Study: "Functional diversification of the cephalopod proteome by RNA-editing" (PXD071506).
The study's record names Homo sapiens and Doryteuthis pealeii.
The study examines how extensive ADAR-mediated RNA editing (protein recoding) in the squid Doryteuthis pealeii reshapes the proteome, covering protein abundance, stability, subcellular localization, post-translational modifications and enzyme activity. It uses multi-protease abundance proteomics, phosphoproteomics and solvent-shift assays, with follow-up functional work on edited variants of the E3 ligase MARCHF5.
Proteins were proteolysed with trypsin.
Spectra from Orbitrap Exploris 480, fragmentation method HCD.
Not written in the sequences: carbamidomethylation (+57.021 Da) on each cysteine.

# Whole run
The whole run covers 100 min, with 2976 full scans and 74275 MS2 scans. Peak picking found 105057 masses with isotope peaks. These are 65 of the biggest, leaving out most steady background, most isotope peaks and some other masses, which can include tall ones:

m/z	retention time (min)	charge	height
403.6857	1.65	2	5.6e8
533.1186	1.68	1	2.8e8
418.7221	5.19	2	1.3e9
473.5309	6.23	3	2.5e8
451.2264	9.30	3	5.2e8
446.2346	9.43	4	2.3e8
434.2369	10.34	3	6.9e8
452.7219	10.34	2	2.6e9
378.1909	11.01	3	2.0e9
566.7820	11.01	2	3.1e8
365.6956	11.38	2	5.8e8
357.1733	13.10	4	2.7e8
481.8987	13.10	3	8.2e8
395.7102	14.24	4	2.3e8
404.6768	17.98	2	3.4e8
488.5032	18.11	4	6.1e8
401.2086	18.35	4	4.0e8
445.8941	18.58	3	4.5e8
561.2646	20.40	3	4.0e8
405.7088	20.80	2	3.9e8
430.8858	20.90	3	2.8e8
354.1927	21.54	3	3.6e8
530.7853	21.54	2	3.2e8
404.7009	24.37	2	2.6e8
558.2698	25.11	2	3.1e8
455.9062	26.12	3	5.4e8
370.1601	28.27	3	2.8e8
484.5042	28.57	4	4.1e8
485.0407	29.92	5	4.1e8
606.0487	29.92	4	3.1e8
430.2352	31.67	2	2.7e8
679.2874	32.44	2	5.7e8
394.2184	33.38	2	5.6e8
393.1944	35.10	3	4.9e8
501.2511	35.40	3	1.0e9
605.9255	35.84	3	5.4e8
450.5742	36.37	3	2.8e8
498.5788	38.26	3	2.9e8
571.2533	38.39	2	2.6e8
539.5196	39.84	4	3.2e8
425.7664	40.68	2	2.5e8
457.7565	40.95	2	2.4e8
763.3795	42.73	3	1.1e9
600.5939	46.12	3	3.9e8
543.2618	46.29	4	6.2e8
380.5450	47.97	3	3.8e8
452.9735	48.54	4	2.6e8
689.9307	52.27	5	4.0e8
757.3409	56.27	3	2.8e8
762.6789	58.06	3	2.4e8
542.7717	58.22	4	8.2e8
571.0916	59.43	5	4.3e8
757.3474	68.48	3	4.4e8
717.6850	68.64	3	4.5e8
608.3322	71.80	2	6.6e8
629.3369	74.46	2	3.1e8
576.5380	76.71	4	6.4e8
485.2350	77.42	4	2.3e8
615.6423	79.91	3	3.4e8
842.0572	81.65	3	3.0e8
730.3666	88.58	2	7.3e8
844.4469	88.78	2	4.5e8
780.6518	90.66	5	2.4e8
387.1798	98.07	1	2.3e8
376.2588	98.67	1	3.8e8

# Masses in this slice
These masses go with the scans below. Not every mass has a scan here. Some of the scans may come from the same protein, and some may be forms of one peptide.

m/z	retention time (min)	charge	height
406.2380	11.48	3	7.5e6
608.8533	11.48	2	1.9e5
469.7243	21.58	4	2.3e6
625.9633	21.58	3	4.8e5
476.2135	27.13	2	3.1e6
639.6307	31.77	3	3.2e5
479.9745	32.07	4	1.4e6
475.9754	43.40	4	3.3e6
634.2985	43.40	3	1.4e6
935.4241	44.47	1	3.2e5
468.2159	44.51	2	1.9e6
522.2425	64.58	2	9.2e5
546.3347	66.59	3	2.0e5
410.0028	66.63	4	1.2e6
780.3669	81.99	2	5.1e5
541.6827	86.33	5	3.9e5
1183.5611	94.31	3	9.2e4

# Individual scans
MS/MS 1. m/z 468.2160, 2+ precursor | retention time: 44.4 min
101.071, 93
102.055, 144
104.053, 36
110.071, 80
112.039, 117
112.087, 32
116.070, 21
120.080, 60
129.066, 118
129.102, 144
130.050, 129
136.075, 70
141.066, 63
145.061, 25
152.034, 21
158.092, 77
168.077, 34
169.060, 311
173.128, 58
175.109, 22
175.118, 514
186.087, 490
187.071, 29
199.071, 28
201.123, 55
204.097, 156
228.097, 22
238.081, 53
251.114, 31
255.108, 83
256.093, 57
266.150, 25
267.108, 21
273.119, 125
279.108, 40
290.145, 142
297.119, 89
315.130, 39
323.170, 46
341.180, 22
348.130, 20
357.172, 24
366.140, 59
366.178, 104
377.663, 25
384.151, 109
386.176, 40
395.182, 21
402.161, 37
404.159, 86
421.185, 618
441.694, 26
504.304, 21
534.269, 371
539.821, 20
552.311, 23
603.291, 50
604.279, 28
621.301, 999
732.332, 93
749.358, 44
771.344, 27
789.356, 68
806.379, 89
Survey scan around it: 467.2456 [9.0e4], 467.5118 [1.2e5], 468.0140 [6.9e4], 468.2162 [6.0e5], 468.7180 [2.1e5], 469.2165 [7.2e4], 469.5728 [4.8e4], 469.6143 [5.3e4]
Best candidate: (ac)-SGQSIMDR (99%)
From: Clathrin assembly protein AP180 (AP180, Q9U6M6, Doryteuthis pealeii)
Fragment assignments: y5 621.30, y3 421.19, y1 175.12, GQ internal 186.09, y4 534.27, b2-H2O 169.06, a1 102.06, y2 290.15, b1 130.05, y2-NH3 273.12, b4-H2O 384.15, y6-H2O²⁺ 366.18, imm(Q) 101.07, y6-NH3 732.33, y7 806.38, b3-H2O 297.12, y3-NH3 404.16, y1-NH3 158.09, y7-NH3 789.36, SI-CO internal 173.13, SI internal 201.12, y5-H2O 603.29, y6 749.36, b3 315.13, b4 402.16, imm(M) 104.05, imm(R-NH3) 112.09, b2 187.07, y5-NH3 604.28, y7-NH3²⁺ 395.18

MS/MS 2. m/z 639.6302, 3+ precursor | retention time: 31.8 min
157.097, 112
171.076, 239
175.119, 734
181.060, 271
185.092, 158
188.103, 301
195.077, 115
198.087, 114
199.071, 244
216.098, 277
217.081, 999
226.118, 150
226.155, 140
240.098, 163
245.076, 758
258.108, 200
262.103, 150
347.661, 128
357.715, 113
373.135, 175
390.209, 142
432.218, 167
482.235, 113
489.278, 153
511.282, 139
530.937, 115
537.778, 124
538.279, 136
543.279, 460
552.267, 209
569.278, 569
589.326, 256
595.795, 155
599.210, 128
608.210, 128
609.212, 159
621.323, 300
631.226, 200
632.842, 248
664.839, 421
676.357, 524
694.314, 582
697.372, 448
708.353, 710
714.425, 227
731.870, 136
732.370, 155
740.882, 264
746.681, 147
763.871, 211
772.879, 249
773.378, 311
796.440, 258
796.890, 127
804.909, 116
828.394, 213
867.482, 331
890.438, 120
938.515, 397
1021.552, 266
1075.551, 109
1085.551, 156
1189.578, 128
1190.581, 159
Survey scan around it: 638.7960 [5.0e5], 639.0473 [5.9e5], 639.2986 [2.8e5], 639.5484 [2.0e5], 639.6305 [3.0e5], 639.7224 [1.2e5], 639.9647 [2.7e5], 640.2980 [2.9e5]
Best candidate: DEQESSGVM(ox)AAVKHQER (99%)
From: Myosin heavy chain V (MyoV, Q9U487, Doryteuthis pealeii)
Fragment assignments: a2 217.08, b2 245.08, y1 175.12, y13²⁺ 708.35, y4 569.28, y13-CH4SO²⁺ 676.36, y9²⁺ 543.28, y5 697.37, y12²⁺ 664.84, y8 938.52, y7 867.48, y14²⁺ M+1 773.38, y11²⁺ 621.32, y9-CH4SO 1021.55, y14-CH4SO²⁺ 740.88, y6 796.44, y11-CH4SO²⁺ 589.33, y14²⁺ 772.88, y12-CH4SO²⁺ 632.84, y15-NH3²⁺ 828.39, y14-H2O²⁺ 763.87, EQ internal 258.11, b3 373.14, y3 432.22, EQ-H2O internal 240.10, y9 1085.55, y6-NH3²⁺ 390.21, y9-CH4SO²⁺ 511.28, GV internal 157.10

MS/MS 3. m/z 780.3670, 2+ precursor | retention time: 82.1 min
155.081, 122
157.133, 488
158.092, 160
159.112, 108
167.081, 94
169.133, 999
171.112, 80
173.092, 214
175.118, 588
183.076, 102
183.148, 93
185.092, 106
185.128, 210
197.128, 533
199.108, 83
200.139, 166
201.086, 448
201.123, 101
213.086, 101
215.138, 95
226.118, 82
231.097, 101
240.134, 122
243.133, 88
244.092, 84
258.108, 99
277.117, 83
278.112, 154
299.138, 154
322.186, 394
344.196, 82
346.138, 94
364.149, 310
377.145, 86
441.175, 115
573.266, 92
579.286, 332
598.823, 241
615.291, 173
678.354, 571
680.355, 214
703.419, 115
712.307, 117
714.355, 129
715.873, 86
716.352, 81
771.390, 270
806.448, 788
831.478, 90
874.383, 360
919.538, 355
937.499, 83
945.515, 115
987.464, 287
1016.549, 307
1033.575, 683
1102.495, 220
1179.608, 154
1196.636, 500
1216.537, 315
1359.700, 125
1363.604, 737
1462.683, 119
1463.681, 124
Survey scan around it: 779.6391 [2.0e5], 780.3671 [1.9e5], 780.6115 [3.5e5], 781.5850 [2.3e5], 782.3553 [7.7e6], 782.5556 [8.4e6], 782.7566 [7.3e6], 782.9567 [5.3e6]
Best candidate: PVFNDLCVYNYR (99%)
From: Myosin heavy chain V (MyoV, Q9U487, Doryteuthis pealeii)
Fragment assignments: a2 169.13, y10 1363.60, y1 175.12, b2 197.13, y6 874.38, y9 1216.54, y7 987.46, y8 1102.50, y4 615.29, y1-NH3 158.09, y5 714.36, y11 M+1 1463.68, y11 1462.68, YNY internal 441.18, b5 573.27, FND internal 377.15, b3 344.20

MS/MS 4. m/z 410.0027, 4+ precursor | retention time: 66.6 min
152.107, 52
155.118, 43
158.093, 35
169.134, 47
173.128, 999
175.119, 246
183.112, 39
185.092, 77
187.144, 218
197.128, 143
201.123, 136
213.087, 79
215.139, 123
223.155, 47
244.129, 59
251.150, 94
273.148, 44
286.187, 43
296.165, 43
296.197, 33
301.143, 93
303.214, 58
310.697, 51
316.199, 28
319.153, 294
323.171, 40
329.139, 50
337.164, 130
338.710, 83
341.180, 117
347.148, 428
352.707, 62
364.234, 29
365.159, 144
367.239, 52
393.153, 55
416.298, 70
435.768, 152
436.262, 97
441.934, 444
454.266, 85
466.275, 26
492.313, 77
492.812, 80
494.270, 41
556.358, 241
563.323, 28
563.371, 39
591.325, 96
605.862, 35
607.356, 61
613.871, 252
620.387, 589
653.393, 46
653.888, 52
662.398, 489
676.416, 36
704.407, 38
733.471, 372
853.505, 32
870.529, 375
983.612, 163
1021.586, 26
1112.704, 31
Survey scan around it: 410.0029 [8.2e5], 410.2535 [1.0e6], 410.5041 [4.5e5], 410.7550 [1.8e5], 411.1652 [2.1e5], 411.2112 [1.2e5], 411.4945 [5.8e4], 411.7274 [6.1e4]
Best candidate: ITVPDKLHLGFIKR (99%)
From: Myosin heavy chain V (MyoV, Q9U487, Doryteuthis pealeii)
Fragment assignments: TV-CO internal 173.13, y5 620.39, y11²⁺ 662.40, y11³⁺ 441.93, y7 870.53, y6 733.47, y10²⁺ 613.87, y1 175.12, y9²⁺ 556.36, a2 187.14, y8 983.61, y7²⁺ 435.77, b2-H2O 197.13, TV internal 201.12, b2 215.14, PDK internal 341.18, PDKLH internal 591.33, LH internal 251.15, PDKL internal 454.27, y8²⁺ M+1 492.81, PD internal 213.09, y8²⁺ 492.31, PD-CO internal 185.09, y3 416.30, DK internal 244.13, y2 303.21, y6²⁺ 367.24, y11-NH3²⁺ 653.89, y5²⁺ 310.70, LH-CO internal 223.16, y11-H2O²⁺ 653.39, y2-NH3 286.19, DKLH internal 494.27, TV-H2O internal 183.11, y4 563.37, PDKLHL internal 704.41, y1-NH3 158.09, b3-H2O 296.20, y7-NH3 853.51, LHL internal 364.23

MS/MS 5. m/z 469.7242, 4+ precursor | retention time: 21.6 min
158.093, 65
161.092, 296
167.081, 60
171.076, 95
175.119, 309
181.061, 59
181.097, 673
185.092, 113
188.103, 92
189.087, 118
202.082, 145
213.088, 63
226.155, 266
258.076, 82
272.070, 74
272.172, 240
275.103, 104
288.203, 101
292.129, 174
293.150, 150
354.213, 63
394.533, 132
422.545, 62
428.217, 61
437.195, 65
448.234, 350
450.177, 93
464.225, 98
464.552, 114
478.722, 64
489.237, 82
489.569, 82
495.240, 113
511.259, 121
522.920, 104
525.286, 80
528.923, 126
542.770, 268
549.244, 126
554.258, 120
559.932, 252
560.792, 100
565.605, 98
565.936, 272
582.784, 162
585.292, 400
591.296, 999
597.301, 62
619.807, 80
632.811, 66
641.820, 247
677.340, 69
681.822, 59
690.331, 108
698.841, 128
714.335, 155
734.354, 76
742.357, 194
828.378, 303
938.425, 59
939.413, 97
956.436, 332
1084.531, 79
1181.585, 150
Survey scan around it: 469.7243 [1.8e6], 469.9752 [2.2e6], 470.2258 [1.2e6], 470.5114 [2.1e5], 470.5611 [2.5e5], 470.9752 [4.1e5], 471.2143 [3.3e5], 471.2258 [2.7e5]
Best candidate: YQTSNTPKQNEHCLR (99%)
From: Myosin heavy chain V (MyoV, Q9U487, Doryteuthis pealeii)
Fragment assignments: y9²⁺ 591.30, y4 585.29, y3 448.23, y7 956.44, y1 175.12, y6 828.38, TS-CO internal 161.09, y8²⁺ 542.77, PK internal 226.16, y10²⁺ 641.82, y12²⁺ 742.36, b2 292.13, y9-NH3²⁺ 582.78, y5 714.34, y9 1181.59, y4²⁺ 293.15, SN internal 202.08, y9³⁺ 394.53, y11²⁺ 698.84, y13³⁺ 528.92, TS internal 189.09, y12³⁺ 495.24, y11-NH3²⁺ 690.33, b2-NH3 275.10, y2 288.20, y7-NH3 939.41, TS-H2O internal 171.08, y8 1084.53, PKQNEH internal 734.35, y10-H2O²⁺ 632.81, y1-NH3 158.09, y7²⁺ 478.72, PKQ internal 354.21, PKQNE internal 597.30, y10³⁺ 428.22, y7-H2O 938.43

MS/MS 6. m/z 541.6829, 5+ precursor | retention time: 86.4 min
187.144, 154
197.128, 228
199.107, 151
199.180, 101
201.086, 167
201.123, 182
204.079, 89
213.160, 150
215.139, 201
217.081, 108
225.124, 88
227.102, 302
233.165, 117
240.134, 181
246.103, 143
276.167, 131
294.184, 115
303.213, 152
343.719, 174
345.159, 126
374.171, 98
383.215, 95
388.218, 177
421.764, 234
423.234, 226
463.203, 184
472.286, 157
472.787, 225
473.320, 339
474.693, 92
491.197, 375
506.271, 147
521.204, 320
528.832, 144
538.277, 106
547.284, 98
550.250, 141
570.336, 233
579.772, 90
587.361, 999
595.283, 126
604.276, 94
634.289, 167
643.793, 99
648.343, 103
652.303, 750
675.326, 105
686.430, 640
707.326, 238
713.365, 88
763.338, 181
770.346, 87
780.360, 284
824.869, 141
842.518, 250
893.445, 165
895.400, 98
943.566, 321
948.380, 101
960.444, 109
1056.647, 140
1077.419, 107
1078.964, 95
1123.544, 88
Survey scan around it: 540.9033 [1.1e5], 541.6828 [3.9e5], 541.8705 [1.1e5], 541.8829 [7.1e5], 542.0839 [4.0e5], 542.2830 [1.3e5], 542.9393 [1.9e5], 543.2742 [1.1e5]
Best candidate: HTDHINDDEKVCALLTGVVNGIKR (99%)
From: Myosin heavy chain V (MyoV, Q9U487, Doryteuthis pealeii)
Fragment assignments: y5 587.36, y6 686.43, b4 491.20, y4 473.32, y9 943.57, y8 842.52, y8²⁺ 421.76, y5-NH3 570.34, LT-H2O internal 197.13, LT internal 215.14, a4 463.20, y6²⁺ 343.72, y9²⁺ 472.29, LT-CO internal 187.14, y2 303.21, y10²⁺ 528.83, b4²⁺ 246.10, b14³⁺ 550.25, b14²⁺ 824.87, y10 1056.65, CAL internal 345.16, y5²⁺ 294.18, b17²⁺ 960.44, TD internal 217.08, b9 1077.42, parent-NH3⁵⁺ 538.28, b8 948.38, b11-H2O²⁺ 643.79, b5 604.28, b8²⁺ 474.69

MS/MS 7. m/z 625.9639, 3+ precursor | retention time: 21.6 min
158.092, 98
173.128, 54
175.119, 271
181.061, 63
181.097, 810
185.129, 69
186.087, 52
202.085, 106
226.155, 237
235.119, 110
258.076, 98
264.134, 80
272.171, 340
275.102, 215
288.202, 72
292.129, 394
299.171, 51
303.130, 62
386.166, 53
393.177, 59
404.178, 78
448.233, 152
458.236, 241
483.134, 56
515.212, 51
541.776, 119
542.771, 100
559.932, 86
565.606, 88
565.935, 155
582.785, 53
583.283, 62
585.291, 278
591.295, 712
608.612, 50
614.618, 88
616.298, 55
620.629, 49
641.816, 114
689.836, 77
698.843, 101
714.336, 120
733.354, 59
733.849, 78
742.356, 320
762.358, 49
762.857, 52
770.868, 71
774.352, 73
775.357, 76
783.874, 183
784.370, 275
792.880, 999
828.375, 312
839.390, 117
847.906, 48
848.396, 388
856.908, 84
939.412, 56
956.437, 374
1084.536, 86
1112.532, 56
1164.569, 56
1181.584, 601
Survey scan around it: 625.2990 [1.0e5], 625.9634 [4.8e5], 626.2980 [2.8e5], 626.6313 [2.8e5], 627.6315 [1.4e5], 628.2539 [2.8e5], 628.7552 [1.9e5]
Same neutral mass as scan 5, in a different charge state and at about the same time. The peaks in common include scan 5's y7, y8, y8²⁺, y9, y9²⁺, y10²⁺, y11²⁺ and y12²⁺.
Best candidate: YQTSNTPKQNEHCLR (99%)
From: Myosin heavy chain V (MyoV, Q9U487, Doryteuthis pealeii)
Fragment assignments: y13²⁺ 792.88, y9²⁺ 591.30, y9 1181.58, b2 292.13, y14-NH3²⁺ 848.40, y7 956.44, y12²⁺ 742.36, y6 828.38, y4 585.29, y13-NH3²⁺ 784.37, y1 175.12, PK internal 226.16, b2-NH3 275.10, y13-H2O²⁺ 783.87, y3 448.23, y5 714.34, y10²⁺ 641.82, y11²⁺ 698.84, y8²⁺ 542.77, y1-NH3 158.09, y8 1084.54, y14²⁺ 856.91, a2 264.13, y12-NH3²⁺ 733.85, TSNT internal 404.18, y11-H2O²⁺ 689.84, y2 288.20, TSN internal 303.13, y9-NH3²⁺ M+1 583.28, b3 393.18, y12-H2O²⁺ 733.35, y7-NH3 939.41, y9-NH3²⁺ 582.79, y14-H2O²⁺ 847.91

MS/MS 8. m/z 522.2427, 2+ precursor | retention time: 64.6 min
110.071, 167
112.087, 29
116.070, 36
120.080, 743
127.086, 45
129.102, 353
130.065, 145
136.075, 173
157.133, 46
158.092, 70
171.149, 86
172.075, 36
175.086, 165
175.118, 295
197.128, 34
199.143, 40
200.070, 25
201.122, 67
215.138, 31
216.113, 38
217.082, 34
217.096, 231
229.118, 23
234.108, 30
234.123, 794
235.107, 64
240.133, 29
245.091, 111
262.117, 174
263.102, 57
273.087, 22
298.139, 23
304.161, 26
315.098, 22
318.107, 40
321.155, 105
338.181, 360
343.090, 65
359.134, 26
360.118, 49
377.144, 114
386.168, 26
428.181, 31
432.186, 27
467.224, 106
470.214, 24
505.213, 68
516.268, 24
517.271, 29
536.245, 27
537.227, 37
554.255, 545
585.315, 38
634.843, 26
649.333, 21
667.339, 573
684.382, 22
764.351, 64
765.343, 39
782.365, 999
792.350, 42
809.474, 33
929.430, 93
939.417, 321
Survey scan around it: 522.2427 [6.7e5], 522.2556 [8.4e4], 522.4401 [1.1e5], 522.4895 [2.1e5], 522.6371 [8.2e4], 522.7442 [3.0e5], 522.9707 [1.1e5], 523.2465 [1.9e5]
Best candidate: NFDLSEYR (99%)
From: Myosin heavy chain V (MyoV, Q9U487, Doryteuthis pealeii)
Fragment assignments: y6 782.37, a2 234.12, imm(F) 120.08, y5 667.34, y4 554.26, y2 338.18, y1 175.12, b2 262.12, imm(Y) 136.08, b3 377.14, b2-NH3 245.09, y3 467.22, y2-NH3 321.16, y7 929.43, y1-NH3 158.09, LS internal 201.12, FD-CO internal 235.11, y6-H2O 764.35, FD internal 263.10, b3-NH3 360.12, y6-NH3 765.34, y4-NH3 537.23, SE internal 217.08, imm(R-NH3) 112.09, y4-H2O 536.25, b3-H2O 359.13, DL internal 229.12, y5-H2O 649.33

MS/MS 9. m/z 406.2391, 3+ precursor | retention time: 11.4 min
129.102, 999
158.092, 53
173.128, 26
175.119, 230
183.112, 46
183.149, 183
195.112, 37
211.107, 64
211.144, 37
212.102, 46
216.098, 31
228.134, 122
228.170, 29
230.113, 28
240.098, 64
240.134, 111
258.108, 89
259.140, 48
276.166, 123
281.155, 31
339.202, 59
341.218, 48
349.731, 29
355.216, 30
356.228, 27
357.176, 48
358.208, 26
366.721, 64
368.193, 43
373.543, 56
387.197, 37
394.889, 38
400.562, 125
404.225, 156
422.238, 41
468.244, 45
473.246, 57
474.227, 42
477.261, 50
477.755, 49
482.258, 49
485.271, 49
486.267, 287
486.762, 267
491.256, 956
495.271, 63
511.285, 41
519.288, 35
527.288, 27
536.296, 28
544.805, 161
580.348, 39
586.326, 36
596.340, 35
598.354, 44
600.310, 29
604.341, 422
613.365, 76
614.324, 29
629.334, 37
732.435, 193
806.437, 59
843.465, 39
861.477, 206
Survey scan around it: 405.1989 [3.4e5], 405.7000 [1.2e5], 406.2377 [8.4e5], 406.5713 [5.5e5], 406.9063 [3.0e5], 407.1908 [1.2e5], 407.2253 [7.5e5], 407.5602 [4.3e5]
Best candidate: KVQEKLSQTR (99%)
From: Myosin heavy chain V (MyoV, Q9U487, Doryteuthis pealeii)
Fragment assignments: y4 491.26, y5 604.34, y8-H2O²⁺ 486.27, y8-NH3²⁺ 486.76, y1 175.12, y7 861.48, y6 732.44, y9²⁺ 544.81, y3 404.23, parent-NH3³⁺ 400.56, y2 276.17, VQ internal 228.13, QE internal 258.11, b5 613.37, y6²⁺ 366.72, QE-H2O internal 240.10, y8²⁺ 495.27, b3-NH3 339.20, y4-H2O 473.25, y1-NH3 158.09, b4 485.27, y2-NH3 259.14, VQE internal 357.18, QT-H2O internal 212.10, b4-NH3 468.24, y4-NH3 474.23, y7-H2O²⁺ 422.24, y7-H2O 843.47, b2-NH3 211.14, y3-NH3 387.20, y5-H2O 586.33, b5-NH3 596.34, SQ internal 216.10, b6-NH3²⁺ 355.22, b2 228.17, y9-NH3²⁺ 536.30, QT internal 230.11, b3 356.23, y6-NH3²⁺ 358.21

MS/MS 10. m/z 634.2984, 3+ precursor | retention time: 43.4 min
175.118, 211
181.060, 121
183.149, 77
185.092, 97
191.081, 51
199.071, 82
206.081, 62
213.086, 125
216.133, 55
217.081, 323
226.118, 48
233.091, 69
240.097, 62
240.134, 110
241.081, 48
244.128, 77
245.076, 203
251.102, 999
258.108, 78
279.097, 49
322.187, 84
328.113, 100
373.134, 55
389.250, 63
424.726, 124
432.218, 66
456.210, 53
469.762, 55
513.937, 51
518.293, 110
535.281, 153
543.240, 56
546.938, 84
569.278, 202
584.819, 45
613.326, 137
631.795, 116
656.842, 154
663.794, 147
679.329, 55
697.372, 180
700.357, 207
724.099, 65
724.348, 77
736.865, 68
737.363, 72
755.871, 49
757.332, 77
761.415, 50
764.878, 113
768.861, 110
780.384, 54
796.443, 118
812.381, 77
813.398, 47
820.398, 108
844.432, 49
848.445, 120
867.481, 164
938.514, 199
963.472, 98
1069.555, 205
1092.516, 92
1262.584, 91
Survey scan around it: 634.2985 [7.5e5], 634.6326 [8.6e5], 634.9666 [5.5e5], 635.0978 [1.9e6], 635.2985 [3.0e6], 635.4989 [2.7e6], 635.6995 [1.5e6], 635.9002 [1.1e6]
Compared with scan 2, the neutral mass is about 16.00 Da lighter. Shared peaks include that scan's b3, y1, y3, y4, y5, y6, y7 and y8. Shifted by that mass, divided by the ion's charge: scan 2's y9 to 1069.56, y9²⁺ to 535.28, y11²⁺ to 613.33, y12²⁺ to 656.84, y13²⁺ to 700.36.
Best candidate: DEQESSGVMAAVKHQER (99%)
From: Myosin heavy chain V (MyoV, Q9U487, Doryteuthis pealeii)
Fragment assignments: a2 217.08, y1 175.12, y13²⁺ 700.36, y9 1069.56, b2 245.08, y4 569.28, y8 938.51, y5 697.37, y7 867.48, y12²⁺ 656.84, y9²⁺ 535.28, y11²⁺ 613.33, y6 796.44, y14²⁺ 764.88, y15-NH3²⁺ 820.40, EQ internal 258.11, SGV internal 244.13, y3 432.22, EQ-H2O internal 240.10, y8²⁺ 469.76, b3 373.13, y14-H2O²⁺ 755.87, SGV-H2O internal 226.12, y10²⁺ 584.82

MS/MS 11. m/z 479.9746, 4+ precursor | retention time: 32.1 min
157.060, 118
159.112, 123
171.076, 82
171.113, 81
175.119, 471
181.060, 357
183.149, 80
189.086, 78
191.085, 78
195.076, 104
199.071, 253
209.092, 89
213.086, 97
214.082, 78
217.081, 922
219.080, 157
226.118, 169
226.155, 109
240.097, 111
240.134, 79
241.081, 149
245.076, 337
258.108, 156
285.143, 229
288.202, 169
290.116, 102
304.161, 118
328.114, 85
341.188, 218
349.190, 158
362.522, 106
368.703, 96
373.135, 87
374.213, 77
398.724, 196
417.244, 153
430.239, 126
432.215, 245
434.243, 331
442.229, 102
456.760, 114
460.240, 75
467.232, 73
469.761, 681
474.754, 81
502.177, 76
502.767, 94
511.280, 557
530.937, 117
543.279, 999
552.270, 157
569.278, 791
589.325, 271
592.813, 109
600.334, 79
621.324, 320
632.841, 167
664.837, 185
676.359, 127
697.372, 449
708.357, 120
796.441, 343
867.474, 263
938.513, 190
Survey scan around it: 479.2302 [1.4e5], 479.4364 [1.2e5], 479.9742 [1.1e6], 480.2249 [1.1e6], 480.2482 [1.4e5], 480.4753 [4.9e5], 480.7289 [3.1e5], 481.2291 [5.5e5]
The same neutral mass as scan 2, at another charge and at about the same time. Shared peaks include that scan's y5, y6, y7, y8, y9²⁺, y11²⁺, y12²⁺ and y13²⁺.
Best candidate: DEQESSGVM(ox)AAVKHQER (99%)
From: Myosin heavy chain V (MyoV, Q9U487, Doryteuthis pealeii)
Fragment assignments: y9²⁺ 543.28, a2 217.08, y4 569.28, y8²⁺ 469.76, y9-CH4SO²⁺ 511.28, y1 175.12, y5 697.37, y6 796.44, b2 245.08, y7²⁺ 434.24, y11²⁺ 621.32, y11-CH4SO²⁺ 589.33, y7 867.47, y3 432.22, y4²⁺ 285.14, y6²⁺ 398.72, y8 938.51, y12²⁺ 664.84, y12-CH4SO²⁺ 632.84, y5²⁺ 349.19, M(ox)A internal 219.08, EQ internal 258.11, y13-CH4SO²⁺ 676.36, y13²⁺ 708.36, y2 304.16, EQ-H2O internal 240.10, y10²⁺ 592.81, y9³⁺ 362.52, M(ox)AA internal 290.12, b3 373.14, AV internal 171.11, M(ox)A-CO internal 191.09, b4 502.18

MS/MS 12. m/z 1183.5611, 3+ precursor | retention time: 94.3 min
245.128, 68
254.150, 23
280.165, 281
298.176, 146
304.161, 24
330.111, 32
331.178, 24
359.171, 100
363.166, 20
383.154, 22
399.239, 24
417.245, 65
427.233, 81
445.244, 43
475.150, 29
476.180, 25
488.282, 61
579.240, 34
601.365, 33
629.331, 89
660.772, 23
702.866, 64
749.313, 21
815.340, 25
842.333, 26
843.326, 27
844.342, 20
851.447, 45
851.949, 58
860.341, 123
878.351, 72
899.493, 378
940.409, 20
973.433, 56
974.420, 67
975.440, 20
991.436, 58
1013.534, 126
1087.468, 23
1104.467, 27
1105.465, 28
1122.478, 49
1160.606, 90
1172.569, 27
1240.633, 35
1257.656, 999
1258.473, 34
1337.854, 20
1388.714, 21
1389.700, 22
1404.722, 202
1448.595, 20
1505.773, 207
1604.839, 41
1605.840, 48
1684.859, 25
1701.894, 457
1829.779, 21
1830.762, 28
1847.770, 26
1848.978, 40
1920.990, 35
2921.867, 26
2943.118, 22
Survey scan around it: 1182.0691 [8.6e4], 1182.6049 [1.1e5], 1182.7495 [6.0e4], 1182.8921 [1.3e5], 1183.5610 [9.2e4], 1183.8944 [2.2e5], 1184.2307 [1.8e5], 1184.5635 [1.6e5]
Best candidate: ETDM(ox)GTNLLMDTQYAFPVTFPFNPSNIALER (99%)
From: Myosin heavy chain V (MyoV, Q9U487, Doryteuthis pealeii)
Fragment assignments: y11 1257.66, y15 1701.89, y8 899.49, PVT-H2O internal 280.17, y13 1505.77, y12 1404.72, PVT internal 298.18, y9 1013.53, b8-H2O 860.34, PFN internal 359.17, y10 1160.61, y11²⁺ 629.33, b8 878.35, FP internal 245.13, b9-NH3 974.42, y3 417.25, y12²⁺ 702.87, y4 488.28, b9 991.44, y15²⁺ M+1 851.95, b9-H2O 973.43, b10 1122.48, y14 M+1 1605.84, y15²⁺ 851.45, FPVT internal 445.24, y14 1604.84, y11-NH3 1240.63, y5 601.37, b4-H2O 475.15, b10-H2O M+1 1105.47, b16-NH3 1830.76, b10-H2O 1104.47, b16 1847.77, MDTQ internal 476.18, y15-NH3 1684.86, y3-H2O 399.24, y2 304.16, b16-H2O 1829.78, QYA internal 363.17, b13-H2O 1448.60

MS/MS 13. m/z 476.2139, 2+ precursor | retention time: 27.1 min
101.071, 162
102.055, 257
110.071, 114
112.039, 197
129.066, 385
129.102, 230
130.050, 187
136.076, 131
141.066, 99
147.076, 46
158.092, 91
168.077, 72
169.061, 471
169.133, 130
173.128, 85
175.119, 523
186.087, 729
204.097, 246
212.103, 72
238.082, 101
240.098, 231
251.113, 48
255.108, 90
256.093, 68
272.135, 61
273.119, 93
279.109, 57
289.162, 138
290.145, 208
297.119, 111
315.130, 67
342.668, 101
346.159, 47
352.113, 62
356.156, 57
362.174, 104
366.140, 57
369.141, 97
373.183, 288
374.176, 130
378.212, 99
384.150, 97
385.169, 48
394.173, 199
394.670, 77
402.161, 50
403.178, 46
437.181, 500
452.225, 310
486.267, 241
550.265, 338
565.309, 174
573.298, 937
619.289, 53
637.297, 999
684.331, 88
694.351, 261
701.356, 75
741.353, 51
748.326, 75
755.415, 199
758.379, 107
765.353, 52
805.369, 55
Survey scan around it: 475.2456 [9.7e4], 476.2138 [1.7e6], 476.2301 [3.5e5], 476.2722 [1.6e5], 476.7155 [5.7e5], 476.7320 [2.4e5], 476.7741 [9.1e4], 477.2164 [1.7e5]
Against scan 1, the neutral mass is about 16.00 Da heavier. The peaks in common include that scan's b1, b3, b4, y1 and y2. Shifted by that mass: that scan's y3 to 437.18, y4 to 550.27, y5 to 637.30, y6 to 765.35.
Best candidate: (ac)-SGQSIM(ox)DR (99%)
From: Clathrin assembly protein AP180 (AP180, Q9U6M6, Doryteuthis pealeii)
Fragment assignments: y5 637.30, y5-CH4SO 573.30, y1 175.12, y3 437.18, b2-H2O 169.06, y4 550.27, y3-CH4SO 373.18, a1 102.06, y4-CH4SO 486.27, y2 290.15, b1 130.05, imm(Q) 101.07, y6-H2O²⁺ 374.18, b3-H2O 297.12, y7-CH4SO 758.38, b4-H2O 384.15, y2-NH3 273.12, y1-NH3 158.09, y6-NH3 748.33, y6-CH4SO 701.36, b3 315.13, y2-H2O 272.14, y5-H2O 619.29, y6 765.35, b4 402.16, y7-NH3²⁺ 403.18

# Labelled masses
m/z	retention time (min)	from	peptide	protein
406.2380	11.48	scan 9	KVQEKLSQTR	MyoV
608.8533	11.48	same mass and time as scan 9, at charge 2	KVQEKLSQTR	MyoV
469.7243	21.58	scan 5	YQTSNTPKQNEHCLR	MyoV
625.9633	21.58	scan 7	YQTSNTPKQNEHCLR	MyoV
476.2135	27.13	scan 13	(ac)-SGQSIM(ox)DR	AP180
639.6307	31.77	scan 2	DEQESSGVM(ox)AAVKHQER	MyoV
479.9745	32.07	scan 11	DEQESSGVM(ox)AAVKHQER	MyoV
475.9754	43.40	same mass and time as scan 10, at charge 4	DEQESSGVMAAVKHQER	MyoV
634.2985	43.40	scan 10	DEQESSGVMAAVKHQER	MyoV
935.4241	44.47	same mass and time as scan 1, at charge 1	(ac)-SGQSIMDR	AP180
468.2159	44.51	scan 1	(ac)-SGQSIMDR	AP180
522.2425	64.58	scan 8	NFDLSEYR	MyoV
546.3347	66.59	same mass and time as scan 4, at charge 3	ITVPDKLHLGFIKR	MyoV
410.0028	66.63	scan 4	ITVPDKLHLGFIKR	MyoV
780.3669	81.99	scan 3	PVFNDLCVYNYR	MyoV
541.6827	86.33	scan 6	HTDHINDDEKVCALLTGVVNGIKR	MyoV
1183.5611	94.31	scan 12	ETDM(ox)GTNLLMDTQYAFPVTFPFNPSNIALER	MyoV

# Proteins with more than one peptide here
- Scans 2, 3, 4, 5, 6, 7, 8, 9, 10, 11 and 12: 8 peptides of Myosin heavy chain V (MyoV, Q9U487, Doryteuthis pealeii). These scans cover residues 1451-1467, 1514-1537, 1572-1606 and 1794-1848 of its 1849 residues.